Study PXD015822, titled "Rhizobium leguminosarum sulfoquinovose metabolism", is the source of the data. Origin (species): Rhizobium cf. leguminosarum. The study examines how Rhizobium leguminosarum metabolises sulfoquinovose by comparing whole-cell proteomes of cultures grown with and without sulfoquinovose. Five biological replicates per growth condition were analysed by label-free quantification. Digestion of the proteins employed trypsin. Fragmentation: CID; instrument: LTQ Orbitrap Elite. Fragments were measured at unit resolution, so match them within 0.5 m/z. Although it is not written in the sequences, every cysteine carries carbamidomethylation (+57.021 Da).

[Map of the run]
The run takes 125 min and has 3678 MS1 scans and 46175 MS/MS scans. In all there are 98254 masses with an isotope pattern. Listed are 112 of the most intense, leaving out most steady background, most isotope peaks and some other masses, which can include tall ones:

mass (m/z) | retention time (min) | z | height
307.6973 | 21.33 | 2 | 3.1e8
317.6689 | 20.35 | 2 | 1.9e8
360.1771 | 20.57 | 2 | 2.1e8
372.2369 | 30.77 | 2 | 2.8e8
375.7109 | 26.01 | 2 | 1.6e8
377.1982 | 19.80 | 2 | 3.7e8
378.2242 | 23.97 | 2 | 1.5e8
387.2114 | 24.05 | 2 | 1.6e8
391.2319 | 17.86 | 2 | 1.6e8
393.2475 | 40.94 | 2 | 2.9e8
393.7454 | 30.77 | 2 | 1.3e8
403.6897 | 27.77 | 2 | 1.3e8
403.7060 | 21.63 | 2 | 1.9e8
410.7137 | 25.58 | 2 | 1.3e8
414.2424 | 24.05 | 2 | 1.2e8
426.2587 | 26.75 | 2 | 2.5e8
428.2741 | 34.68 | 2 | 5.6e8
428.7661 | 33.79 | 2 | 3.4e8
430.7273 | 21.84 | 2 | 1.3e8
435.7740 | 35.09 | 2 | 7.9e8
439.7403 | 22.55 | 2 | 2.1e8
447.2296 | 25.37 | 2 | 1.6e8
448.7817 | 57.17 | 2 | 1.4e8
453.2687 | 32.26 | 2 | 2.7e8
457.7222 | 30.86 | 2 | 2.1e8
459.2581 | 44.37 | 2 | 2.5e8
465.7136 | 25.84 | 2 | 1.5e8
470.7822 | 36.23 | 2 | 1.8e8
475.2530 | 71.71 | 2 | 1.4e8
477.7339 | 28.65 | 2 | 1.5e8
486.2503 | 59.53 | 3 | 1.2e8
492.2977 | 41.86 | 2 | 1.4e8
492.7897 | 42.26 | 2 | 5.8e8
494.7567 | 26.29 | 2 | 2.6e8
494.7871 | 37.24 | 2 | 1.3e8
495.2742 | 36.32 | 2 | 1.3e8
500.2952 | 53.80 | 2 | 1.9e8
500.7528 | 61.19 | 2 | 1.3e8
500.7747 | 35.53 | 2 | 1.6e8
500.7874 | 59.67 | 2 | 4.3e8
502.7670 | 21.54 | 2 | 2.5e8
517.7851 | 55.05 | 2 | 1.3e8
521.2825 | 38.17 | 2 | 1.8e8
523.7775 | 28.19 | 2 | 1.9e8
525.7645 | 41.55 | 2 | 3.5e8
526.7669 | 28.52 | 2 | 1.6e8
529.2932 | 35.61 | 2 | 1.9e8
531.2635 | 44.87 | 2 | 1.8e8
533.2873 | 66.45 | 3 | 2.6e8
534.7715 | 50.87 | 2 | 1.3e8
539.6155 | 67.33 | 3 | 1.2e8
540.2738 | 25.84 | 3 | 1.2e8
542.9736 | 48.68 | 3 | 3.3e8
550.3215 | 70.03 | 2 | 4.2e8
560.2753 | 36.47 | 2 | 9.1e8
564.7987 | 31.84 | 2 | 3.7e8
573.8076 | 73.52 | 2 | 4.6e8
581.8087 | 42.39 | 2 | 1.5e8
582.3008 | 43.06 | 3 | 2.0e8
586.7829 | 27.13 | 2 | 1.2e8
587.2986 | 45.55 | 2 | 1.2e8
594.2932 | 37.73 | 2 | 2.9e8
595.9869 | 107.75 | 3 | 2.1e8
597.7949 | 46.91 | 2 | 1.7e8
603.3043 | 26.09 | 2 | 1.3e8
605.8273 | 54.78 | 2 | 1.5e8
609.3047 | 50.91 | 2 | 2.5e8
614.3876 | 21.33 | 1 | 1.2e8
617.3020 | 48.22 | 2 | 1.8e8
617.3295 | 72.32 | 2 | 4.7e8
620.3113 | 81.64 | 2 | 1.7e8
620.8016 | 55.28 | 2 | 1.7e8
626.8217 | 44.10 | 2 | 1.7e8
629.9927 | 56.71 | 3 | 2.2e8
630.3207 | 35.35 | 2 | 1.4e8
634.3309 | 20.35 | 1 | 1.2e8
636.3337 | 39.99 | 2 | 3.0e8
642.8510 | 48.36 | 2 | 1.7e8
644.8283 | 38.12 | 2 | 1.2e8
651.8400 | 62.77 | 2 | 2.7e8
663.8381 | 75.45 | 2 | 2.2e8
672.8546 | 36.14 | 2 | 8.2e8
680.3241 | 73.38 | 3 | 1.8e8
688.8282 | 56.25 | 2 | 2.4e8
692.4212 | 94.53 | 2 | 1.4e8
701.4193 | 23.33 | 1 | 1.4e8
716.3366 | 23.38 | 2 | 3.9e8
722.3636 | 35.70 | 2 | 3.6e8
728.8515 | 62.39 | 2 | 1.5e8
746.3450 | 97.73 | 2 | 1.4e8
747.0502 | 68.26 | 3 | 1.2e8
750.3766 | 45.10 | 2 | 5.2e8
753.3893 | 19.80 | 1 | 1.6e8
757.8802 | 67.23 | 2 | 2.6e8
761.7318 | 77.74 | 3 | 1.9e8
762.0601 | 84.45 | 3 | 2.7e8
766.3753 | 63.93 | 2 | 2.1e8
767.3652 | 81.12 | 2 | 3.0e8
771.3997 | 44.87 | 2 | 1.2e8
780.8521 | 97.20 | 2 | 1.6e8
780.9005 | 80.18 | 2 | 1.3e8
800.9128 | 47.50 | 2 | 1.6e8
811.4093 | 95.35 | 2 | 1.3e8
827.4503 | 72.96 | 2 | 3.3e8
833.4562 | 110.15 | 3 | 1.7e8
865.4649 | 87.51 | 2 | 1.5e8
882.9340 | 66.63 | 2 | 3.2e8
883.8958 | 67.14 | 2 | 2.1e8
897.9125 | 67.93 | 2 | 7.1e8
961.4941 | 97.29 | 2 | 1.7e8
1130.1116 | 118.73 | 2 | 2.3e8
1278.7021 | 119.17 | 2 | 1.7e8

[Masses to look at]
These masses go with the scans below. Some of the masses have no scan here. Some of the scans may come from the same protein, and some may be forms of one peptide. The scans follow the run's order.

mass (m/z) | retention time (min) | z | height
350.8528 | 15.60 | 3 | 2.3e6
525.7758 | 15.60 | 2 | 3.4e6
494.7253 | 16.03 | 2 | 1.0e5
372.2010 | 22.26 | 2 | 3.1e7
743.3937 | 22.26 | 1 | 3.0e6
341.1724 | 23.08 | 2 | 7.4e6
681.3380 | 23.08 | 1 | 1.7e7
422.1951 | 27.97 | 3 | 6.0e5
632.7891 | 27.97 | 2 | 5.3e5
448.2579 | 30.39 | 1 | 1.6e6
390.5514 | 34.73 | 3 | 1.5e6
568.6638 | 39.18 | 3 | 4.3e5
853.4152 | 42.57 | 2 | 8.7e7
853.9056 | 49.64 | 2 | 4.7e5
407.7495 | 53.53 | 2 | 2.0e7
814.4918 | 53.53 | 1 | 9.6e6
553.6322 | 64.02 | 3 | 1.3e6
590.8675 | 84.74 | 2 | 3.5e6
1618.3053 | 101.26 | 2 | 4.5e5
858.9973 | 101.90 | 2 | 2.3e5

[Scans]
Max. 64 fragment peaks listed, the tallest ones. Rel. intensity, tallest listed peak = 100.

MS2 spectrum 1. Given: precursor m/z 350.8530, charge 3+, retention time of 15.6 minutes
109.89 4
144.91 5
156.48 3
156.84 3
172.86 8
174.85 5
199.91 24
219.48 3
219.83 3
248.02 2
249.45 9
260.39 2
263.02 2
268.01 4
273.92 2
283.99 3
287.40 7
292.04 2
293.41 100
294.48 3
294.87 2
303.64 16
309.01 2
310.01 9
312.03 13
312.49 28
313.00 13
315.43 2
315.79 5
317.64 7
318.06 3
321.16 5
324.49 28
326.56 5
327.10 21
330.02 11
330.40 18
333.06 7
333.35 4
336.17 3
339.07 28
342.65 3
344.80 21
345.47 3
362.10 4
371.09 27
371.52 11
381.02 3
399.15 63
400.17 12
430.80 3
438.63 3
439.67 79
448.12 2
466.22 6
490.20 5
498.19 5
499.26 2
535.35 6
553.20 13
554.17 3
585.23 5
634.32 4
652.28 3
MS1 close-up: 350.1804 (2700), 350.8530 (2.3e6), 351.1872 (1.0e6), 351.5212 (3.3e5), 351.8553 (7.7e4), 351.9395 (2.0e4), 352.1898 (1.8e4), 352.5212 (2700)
Proposed peptide: ATHGVSVSHR, 99%
Source protein: Large ribosomal subunit protein uL3 (rplC, A0A1S9H1K7, Rhizobium laguerreae)
Explained peaks: 312.03 -> y(2); 399.15 -> y(3); 498.19 -> y(4); 585.23 -> y(5); 371.09 -> y(7)^2; 439.67 -> y(8)^2; 172.86 -> b(2); 310.01 -> b(3); 466.22 -> b(5); 553.20 -> b(6); 652.28 -> b(7); 339.07 -> a(4); 293.41 -> y(5)^2 or y(8)^3; 327.10 -> b(7)^2 or y(9)^3; 344.80 -> precursor-H2O^3; 109.89 -> imm H; 400.17 -> y(3)+i; 499.26 -> y(4)+i; 554.17 -> b(6)+i

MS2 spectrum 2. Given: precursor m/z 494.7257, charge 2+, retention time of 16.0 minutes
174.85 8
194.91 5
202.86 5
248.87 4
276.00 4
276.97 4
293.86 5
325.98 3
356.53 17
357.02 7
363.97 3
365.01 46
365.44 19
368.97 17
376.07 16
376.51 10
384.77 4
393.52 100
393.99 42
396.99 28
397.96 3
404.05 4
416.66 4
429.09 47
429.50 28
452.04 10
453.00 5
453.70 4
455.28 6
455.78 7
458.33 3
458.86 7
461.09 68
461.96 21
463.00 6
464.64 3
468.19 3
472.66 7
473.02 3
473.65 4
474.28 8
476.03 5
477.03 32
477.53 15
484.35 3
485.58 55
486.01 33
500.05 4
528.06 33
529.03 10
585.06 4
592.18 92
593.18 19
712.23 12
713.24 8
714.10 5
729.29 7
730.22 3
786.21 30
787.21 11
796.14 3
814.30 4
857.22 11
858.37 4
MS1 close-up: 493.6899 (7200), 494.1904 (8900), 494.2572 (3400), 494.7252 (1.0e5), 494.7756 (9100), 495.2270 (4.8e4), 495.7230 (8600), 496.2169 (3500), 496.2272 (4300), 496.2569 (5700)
Proposed peptide: MAGHMGQTR, 99%
Source protein: Large ribosomal subunit protein uL3 (rplC, A0A1S9H1K7, Rhizobium laguerreae)
Explained peaks: 276.00 -> y(2); 404.05 -> y(3); 461.09 -> y(4); 592.18 -> y(5); 729.29 -> y(6); 365.01 -> y(6)^2; 786.21 -> y(7); 393.52 -> y(7)^2; 857.22 -> y(8); 429.09 -> y(8)^2; 202.86 -> b(2); 396.99 -> b(4); 528.06 -> b(5); 585.06 -> b(6); 814.30 -> b(8); 712.23 -> y(6)-NH3; 796.14 -> b(8)-H2O; 500.05 -> a(5); 174.85 -> y(1) or a(2); 485.58 -> precursor-H2O^2; 397.96 -> b(4)+i; 461.96 -> y(4)+i; 529.03 -> b(5)+i; 593.18 -> y(5)+i; 730.22 -> y(6)+i; 787.21 -> y(7)+i; 858.37 -> y(8)+i

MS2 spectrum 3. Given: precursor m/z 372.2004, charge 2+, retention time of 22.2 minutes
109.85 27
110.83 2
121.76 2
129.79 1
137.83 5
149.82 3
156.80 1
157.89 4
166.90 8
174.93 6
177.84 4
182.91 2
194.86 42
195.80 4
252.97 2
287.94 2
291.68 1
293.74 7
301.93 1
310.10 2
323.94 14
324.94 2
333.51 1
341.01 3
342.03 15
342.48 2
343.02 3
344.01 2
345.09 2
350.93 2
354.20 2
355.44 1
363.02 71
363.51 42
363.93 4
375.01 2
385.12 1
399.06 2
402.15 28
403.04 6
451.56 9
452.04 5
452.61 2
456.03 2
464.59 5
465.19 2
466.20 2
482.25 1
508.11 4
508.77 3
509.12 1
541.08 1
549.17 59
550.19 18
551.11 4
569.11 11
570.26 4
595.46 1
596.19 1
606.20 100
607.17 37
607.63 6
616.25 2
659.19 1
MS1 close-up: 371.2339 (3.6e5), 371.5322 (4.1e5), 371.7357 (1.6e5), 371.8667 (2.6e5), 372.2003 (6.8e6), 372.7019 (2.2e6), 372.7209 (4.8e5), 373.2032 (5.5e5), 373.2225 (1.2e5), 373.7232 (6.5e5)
Proposed peptide: HGFGGLR, 99%
Source protein: Large ribosomal subunit protein uL3 (rplC, A0A1S9H1K7, Rhizobium laguerreae)
Explained peaks: 174.93 -> y(1); 402.15 -> y(4); 549.17 -> y(5); 606.20 -> y(6); 194.86 -> b(2); 342.03 -> b(3); 399.06 -> b(4); 456.03 -> b(5); 569.11 -> b(6); 157.89 -> y(1)-NH3; 323.94 -> b(3)-H2O; 166.90 -> a(2); 363.02 -> precursor-H2O^2; 403.04 -> y(4)+i; 550.19 -> y(5)+i; 570.26 -> b(6)+i; 607.17 -> y(6)+i

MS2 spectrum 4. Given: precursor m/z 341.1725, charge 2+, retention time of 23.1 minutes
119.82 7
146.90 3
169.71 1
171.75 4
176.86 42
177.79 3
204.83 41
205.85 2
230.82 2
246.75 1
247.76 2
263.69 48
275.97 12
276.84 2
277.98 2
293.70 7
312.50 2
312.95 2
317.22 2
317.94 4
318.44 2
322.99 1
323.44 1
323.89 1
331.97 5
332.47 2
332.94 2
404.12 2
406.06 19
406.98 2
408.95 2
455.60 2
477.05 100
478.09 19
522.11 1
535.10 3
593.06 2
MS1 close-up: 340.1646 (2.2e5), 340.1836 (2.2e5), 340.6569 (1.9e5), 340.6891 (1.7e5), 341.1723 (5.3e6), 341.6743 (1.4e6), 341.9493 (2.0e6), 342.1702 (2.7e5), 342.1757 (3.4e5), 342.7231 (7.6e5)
Proposed peptide: GFAGAMK, 99%
Source protein: Large ribosomal subunit protein uL3 (rplC, A0A1S9H1K7, Rhizobium laguerreae)
Explained peaks: 146.90 -> y(1); 277.98 -> y(2); 406.06 -> y(4); 477.05 -> y(5); 204.83 -> b(2); 275.97 -> b(3); 535.10 -> b(6); 176.86 -> a(2); 119.82 -> imm F; 406.98 -> y(4)+i; 478.09 -> y(5)+i

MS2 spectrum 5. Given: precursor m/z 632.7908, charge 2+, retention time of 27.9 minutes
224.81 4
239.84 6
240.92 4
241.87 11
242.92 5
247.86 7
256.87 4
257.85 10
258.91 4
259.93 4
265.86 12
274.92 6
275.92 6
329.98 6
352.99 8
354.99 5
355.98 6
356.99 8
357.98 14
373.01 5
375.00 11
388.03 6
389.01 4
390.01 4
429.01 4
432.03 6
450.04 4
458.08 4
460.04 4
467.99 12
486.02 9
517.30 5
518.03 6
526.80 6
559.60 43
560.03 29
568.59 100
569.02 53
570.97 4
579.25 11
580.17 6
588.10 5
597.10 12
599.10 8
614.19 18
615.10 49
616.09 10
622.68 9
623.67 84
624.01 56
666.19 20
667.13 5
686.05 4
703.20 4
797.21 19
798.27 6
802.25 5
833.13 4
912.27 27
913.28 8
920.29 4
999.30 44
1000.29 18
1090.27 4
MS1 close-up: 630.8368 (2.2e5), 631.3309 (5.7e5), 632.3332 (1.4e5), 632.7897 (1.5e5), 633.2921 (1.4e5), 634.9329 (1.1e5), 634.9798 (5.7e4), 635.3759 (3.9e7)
Proposed peptide: AGHSDMSFSVAR, 99%
Source protein: PDZ domain-containing protein (GR204_09585, A0A6P0B5I5, Rhizobium leguminosarum)
Explained peaks: 432.03 -> y(4); 579.25 -> y(5); 666.19 -> y(6); 797.21 -> y(7); 912.27 -> y(8); 999.30 -> y(9); 568.59 -> y(10)^2; 597.10 -> y(11)^2; 265.86 -> b(3); 352.99 -> b(4); 467.99 -> b(5); 599.10 -> b(6); 686.05 -> b(7); 833.13 -> b(8); 920.29 -> b(9); 1090.27 -> b(11); 559.60 -> y(10)-H2O^2; 450.04 -> b(5)-H2O; 623.67 -> precursor-H2O^2; 667.13 -> y(6)+i; 798.27 -> y(7)+i; 913.28 -> y(8)+i; 1000.29 -> y(9)+i

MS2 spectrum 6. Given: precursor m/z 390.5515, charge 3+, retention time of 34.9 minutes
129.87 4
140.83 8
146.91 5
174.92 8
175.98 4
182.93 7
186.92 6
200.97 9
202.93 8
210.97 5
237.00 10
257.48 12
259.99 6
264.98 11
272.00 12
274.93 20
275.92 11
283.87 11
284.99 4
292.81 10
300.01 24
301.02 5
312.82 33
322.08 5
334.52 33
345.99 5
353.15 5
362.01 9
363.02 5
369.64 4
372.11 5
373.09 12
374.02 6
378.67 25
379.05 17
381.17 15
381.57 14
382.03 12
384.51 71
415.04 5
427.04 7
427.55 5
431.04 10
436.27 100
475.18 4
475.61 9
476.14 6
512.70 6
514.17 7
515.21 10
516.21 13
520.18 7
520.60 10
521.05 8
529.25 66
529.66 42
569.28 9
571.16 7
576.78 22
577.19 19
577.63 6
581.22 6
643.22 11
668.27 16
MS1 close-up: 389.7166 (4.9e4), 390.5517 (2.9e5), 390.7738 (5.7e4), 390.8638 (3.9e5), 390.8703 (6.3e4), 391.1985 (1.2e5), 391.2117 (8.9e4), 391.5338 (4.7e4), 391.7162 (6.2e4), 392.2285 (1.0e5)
Proposed peptide: LIHYNRPEK, 25%; or something unlisted, 75%
Source protein: Alpha/beta fold hydrolase (GFL91_14095, A0A8I2GQK2, Rhizobium leguminosarum), if the peptide is right
Explained peaks: 373.09 -> y(3); 529.25 -> y(4); 264.98 -> y(4)^2; 643.22 -> y(5); 322.08 -> y(5)^2; 384.51 -> precursor-H2O^3

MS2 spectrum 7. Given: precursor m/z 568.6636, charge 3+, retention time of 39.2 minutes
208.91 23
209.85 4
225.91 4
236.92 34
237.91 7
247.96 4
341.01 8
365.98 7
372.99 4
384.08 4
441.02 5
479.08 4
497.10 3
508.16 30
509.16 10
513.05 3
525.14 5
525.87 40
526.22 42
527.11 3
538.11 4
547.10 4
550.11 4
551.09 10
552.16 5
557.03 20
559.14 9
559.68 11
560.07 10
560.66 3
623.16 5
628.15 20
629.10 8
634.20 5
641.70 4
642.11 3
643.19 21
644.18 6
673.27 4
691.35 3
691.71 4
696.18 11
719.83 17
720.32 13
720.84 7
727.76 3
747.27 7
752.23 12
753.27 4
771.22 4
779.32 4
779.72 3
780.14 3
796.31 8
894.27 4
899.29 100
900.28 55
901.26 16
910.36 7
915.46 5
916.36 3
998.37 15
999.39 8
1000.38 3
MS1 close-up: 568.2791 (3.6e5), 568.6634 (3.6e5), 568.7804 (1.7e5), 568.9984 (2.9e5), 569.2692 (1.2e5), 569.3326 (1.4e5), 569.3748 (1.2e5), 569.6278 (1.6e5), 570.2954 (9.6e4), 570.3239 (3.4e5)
Proposed peptide: GAHGVLVLSVKPGGVADK, 75%; or something unlisted, 25%
Source protein: PDZ domain-containing protein (GR204_09585, A0A6P0B5I5, Rhizobium leguminosarum), if the peptide is right
Explained peaks: 643.19 -> y(7); 642.11 -> y(13)^2; 719.83 -> y(15)^2; 526.22 -> y(16)^3; 628.15 -> b(14)-H2O^2; 644.18 -> y(7)+i

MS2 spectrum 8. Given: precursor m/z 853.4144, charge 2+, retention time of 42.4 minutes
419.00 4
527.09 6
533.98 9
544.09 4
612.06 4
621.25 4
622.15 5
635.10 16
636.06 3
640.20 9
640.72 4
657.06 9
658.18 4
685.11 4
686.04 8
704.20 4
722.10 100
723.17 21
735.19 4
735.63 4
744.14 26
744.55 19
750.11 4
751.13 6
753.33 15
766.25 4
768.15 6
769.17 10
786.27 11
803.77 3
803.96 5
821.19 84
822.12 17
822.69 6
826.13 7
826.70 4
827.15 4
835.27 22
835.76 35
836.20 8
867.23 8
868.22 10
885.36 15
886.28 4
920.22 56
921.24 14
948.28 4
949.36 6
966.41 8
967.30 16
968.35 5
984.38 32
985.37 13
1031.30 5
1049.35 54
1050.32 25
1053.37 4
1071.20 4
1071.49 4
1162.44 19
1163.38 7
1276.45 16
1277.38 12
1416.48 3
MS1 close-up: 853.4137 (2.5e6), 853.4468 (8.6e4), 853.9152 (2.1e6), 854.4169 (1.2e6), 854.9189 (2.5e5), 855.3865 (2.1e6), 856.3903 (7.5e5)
Proposed peptide: VTTQNLEVVSTDEDR, 99%
Source protein: Large ribosomal subunit protein uL3 (rplC, A0A1S9H1K7, Rhizobium laguerreae)
Explained peaks: 419.00 -> y(3); 533.98 -> y(4); 635.10 -> y(5); 722.10 -> y(6); 821.19 -> y(7); 920.22 -> y(8); 1049.35 -> y(9); 1162.44 -> y(10); 1276.45 -> y(11); 753.33 -> y(13)^2; 803.77 -> y(14)^2; 544.09 -> b(5); 786.27 -> b(7); 885.36 -> b(8); 984.38 -> b(9); 1071.49 -> b(10); 1416.48 -> b(13); 704.20 -> y(6)-H2O; 1031.30 -> y(9)-H2O; 527.09 -> b(5)-NH3; 640.20 -> b(6)-NH3; 768.15 -> b(7)-H2O; 769.17 -> b(7)-NH3; 867.23 -> b(8)-H2O; 868.22 -> b(8)-NH3; 966.41 -> b(9)-H2O; 967.30 -> b(9)-NH3; 1053.37 -> b(10)-H2O; 636.06 -> y(5)+i; 723.17 -> y(6)+i; 822.12 -> y(7)+i; 886.28 -> b(8)+i; 921.24 -> y(8)+i; 968.35 -> b(9)-NH3+i; 985.37 -> b(9)+i; 1050.32 -> y(9)+i; 1163.38 -> y(10)+i; 1277.38 -> y(11)+i

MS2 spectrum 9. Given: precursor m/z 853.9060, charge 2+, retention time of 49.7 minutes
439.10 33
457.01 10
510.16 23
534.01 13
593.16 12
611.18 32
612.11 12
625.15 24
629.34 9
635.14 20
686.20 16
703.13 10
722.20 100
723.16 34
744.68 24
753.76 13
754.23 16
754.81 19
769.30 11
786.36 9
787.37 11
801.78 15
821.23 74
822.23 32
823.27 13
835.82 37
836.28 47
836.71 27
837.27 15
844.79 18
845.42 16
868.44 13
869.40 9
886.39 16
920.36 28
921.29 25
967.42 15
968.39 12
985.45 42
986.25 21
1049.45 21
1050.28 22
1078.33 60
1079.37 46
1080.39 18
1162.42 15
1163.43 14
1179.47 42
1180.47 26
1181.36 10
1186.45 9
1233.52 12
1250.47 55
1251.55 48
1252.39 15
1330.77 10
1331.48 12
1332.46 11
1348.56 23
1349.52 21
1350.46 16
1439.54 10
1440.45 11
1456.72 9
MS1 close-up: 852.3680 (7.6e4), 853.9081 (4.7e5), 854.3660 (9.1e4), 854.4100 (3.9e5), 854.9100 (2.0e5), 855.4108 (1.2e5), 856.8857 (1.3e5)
Against scan 8, the neutral mass is about 0.98 Da heavier. Shared peaks include scan 8's y(4), y(5), y(6), y(7), y(8), y(9), y(10) and y(13)^2.
Proposed peptide: VTTQN(+0.98)LEVVSTDEDR, 80%; or VTTQ(+0.98)NLEVVSTDEDR, 15%
These differ only in where the modification sits.
Source protein: Large ribosomal subunit protein uL3 (rplC, A0A1S9H1K7, Rhizobium laguerreae)
Explained peaks for the leading candidate: 534.01 -> y(4); 635.14 -> y(5); 722.20 -> y(6); 821.23 -> y(7); 920.36 -> y(8); 1049.45 -> y(9); 1162.42 -> y(10); 753.76 -> y(13)^2; 787.37 -> b(7); 886.39 -> b(8); 985.45 -> b(9); 769.30 -> b(7)-H2O; 868.44 -> b(8)-H2O; 967.42 -> b(9)-H2O; 844.79 -> precursor-H2O^2; 723.16 -> y(6)+i; 822.23 -> y(7)+i; 1163.43 -> y(10)+i

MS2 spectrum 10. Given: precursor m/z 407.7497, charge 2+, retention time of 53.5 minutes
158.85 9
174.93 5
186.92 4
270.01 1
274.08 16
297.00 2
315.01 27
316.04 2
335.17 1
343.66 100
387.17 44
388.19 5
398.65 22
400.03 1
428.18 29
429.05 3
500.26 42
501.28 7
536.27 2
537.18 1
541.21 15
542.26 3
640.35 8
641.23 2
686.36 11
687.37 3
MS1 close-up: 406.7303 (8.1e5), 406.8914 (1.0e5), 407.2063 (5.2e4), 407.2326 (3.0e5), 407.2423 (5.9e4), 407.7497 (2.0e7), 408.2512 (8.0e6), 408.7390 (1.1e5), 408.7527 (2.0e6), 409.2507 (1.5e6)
Proposed peptide: GAWIIVR, 99%
Source protein: Large ribosomal subunit protein uL3 (rplC, A0A1S9H1K7, Rhizobium laguerreae)
Explained peaks: 174.93 -> y(1); 274.08 -> y(2); 387.17 -> y(3); 500.26 -> y(4); 686.36 -> y(5); 343.66 -> y(5)^2; 315.01 -> b(3); 428.18 -> b(4); 541.21 -> b(5); 640.35 -> b(6); 297.00 -> b(3)-H2O; 398.65 -> precursor-H2O^2; 158.85 -> imm W; 388.19 -> y(3)+i; 429.05 -> b(4)+i; 501.28 -> y(4)+i; 542.26 -> b(5)+i; 641.23 -> b(6)+i; 687.37 -> y(5)+i

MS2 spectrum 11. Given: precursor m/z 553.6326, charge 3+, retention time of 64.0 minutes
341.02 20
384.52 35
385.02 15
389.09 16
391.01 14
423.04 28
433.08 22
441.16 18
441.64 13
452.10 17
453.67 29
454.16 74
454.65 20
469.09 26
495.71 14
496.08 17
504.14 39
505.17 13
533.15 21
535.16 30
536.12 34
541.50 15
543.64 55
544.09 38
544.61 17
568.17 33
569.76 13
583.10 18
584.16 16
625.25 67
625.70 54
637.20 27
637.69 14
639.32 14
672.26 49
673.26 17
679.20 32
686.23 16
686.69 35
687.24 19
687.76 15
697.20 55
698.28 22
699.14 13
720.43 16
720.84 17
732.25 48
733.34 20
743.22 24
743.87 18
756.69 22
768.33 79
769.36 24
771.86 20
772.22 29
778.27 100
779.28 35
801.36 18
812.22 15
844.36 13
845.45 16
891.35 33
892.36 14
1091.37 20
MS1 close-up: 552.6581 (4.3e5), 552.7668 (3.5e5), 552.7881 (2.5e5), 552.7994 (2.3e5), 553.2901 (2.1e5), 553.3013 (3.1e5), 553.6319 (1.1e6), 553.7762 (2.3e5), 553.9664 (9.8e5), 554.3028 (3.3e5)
Proposed peptide: (-17.03)-QGIKPGDVLAEVQGHK, 99%
Source protein: PDZ domain-containing protein (GR204_09585, A0A6P0B5I5, Rhizobium leguminosarum)
Explained peaks: 341.02 -> y(3); 469.09 -> y(4); 568.17 -> y(5); 697.20 -> y(6); 768.33 -> y(7); 441.16 -> y(8)^2; 625.25 -> y(12)^2; 679.20 -> b(7); 778.27 -> b(8); 891.35 -> b(9); 1091.37 -> b(11); 756.69 -> b(15)^2; 452.10 -> y(4)-NH3; 698.28 -> y(6)+i; 769.36 -> y(7)+i; 779.28 -> b(8)+i; 892.36 -> b(9)+i

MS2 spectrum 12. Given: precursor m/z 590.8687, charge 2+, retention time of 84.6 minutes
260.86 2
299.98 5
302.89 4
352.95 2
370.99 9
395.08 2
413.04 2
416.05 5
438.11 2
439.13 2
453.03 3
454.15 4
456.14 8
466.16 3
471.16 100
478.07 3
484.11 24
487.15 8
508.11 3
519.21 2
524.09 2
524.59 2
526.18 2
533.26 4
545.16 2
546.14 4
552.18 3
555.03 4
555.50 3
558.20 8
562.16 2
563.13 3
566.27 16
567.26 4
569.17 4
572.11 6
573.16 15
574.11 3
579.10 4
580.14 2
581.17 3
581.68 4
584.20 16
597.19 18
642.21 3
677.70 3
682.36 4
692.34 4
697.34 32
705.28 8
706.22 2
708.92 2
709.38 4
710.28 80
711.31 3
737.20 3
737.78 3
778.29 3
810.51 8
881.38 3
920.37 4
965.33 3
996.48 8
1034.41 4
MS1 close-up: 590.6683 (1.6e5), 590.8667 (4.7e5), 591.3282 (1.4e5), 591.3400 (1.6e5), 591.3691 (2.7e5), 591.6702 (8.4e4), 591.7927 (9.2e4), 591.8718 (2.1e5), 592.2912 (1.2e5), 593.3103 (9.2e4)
Proposed peptide: ALDALLLPINK, 99%
Source protein: PDZ domain-containing protein (GR204_09585, A0A6P0B5I5, Rhizobium leguminosarum)
Explained peaks: 471.16 -> y(4); 584.20 -> y(5); 697.34 -> y(6); 810.51 -> y(7); 881.38 -> y(8); 996.48 -> y(9); 299.98 -> b(3); 370.99 -> b(4); 484.11 -> b(5); 597.19 -> b(6); 710.28 -> b(7); 920.37 -> b(9); 1034.41 -> b(10); 454.15 -> y(4)-NH3; 566.27 -> y(5)-H2O; 352.95 -> b(4)-H2O; 466.16 -> b(5)-H2O; 579.10 -> b(6)-H2O; 692.34 -> b(7)-H2O; 456.14 -> a(5); 569.17 -> a(6); 711.31 -> b(7)+i

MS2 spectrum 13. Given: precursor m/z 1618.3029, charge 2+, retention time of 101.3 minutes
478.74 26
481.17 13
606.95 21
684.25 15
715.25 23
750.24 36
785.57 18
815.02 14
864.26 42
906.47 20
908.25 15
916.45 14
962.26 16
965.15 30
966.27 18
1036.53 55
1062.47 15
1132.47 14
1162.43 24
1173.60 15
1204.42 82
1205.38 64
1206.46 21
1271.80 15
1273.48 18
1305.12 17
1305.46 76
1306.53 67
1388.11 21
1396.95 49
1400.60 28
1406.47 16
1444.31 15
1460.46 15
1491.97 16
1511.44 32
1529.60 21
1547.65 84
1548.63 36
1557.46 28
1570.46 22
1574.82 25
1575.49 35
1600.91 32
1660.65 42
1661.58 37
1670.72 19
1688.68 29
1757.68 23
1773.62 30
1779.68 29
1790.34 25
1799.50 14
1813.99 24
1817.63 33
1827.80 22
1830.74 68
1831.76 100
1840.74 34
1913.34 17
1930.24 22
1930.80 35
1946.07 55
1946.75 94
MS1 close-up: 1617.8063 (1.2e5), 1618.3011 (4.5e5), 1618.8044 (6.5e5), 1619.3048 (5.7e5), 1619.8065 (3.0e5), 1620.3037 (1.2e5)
Proposed peptide: unknown

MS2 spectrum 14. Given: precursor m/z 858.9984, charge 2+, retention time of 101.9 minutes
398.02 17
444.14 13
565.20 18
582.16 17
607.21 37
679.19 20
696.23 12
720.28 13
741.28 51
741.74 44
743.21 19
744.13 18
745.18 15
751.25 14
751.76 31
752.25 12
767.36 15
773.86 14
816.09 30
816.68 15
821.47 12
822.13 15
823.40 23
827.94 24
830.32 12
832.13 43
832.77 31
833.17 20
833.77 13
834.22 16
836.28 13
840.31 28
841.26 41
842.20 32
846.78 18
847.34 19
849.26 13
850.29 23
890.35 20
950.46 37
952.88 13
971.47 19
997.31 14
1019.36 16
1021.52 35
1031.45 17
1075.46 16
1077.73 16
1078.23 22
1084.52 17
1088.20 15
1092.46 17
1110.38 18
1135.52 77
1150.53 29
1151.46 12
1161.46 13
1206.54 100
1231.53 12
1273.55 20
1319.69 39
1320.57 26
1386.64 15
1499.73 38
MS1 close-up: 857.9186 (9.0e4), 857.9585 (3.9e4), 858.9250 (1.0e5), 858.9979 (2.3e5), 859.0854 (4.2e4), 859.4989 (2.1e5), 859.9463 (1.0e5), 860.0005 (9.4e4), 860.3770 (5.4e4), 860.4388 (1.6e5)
Proposed peptide: AVNILANAETIYLIAK, 99%
Source protein: RpiR family transcriptional regulator (A4A59_17530, A0A154IIR6, Rhizobium leguminosarum)
Explained peaks: 444.14 -> y(4); 607.21 -> y(5); 720.28 -> y(6); 821.47 -> y(7); 950.46 -> y(8); 1021.52 -> y(9); 1135.52 -> y(10); 1206.54 -> y(11); 1319.69 -> y(12); 773.86 -> y(14)^2; 823.40 -> y(15)^2; 398.02 -> b(4); 582.16 -> b(6); 696.23 -> b(7); 767.36 -> b(8); 997.31 -> b(10); 1110.38 -> b(11); 1273.55 -> b(12); 1386.64 -> b(13); 1499.73 -> b(14); 565.20 -> b(6)-NH3; 679.19 -> b(7)-NH3; 1092.46 -> b(11)-H2O; 1320.57 -> y(12)+i

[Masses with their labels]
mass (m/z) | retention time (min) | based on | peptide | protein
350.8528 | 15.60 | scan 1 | ATHGVSVSHR | rplC
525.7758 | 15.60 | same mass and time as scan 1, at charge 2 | ATHGVSVSHR | rplC
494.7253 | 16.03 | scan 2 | MAGHMGQTR | rplC
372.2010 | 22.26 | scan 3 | HGFGGLR | rplC
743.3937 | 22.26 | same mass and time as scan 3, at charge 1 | HGFGGLR | rplC
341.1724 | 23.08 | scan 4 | GFAGAMK | rplC
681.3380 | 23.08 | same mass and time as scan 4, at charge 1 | GFAGAMK | rplC
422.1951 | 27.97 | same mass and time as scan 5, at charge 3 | AGHSDMSFSVAR | PDZ domain-containing protein (A0A6P0B5I5)
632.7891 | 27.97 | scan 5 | AGHSDMSFSVAR | PDZ domain-containing protein (A0A6P0B5I5)
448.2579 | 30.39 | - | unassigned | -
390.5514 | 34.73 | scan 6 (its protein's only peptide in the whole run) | LIHYNRPEK (only a guess) | Alpha/beta fold hydrolase (A0A8I2GQK2), if the peptide is right (rests on one peptide)
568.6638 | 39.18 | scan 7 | GAHGVLVLSVKPGGVADK (uncertain) | PDZ domain-containing protein (A0A6P0B5I5), if the peptide is right
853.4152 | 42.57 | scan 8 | VTTQNLEVVSTDEDR | rplC
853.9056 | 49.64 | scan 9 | VTTQN(+0.98)LEVVSTDEDR (site uncertain) | rplC
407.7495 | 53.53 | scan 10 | GAWIIVR | rplC
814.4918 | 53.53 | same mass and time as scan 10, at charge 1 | GAWIIVR | rplC
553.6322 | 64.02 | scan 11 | (-17.03)-QGIKPGDVLAEVQGHK | PDZ domain-containing protein (A0A6P0B5I5)
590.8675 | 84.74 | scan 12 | ALDALLLPINK | PDZ domain-containing protein (A0A6P0B5I5)
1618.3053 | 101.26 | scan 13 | unassigned | -
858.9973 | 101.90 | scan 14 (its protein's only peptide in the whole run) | AVNILANAETIYLIAK | RpiR family transcriptional regulator (A0A154IIR6) (rests on one peptide)

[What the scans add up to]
- Scans 1, 2, 3, 4, 8, 9 and 10: 6 peptides of Large ribosomal subunit protein uL3 (rplC, A0A1S9H1K7, Rhizobium laguerreae). These scans cover residues 118-124, 126-142, 162-185 and 199-205 of its 213 residues.
- Scans 5, 11 and 12: 3 peptides of PDZ domain-containing protein (GR204_09585, A0A6P0B5I5, Rhizobium leguminosarum). These scans cover residues 48-58, 87-102 and 119-130 of its 237 residues. Scan 7 may belong here too.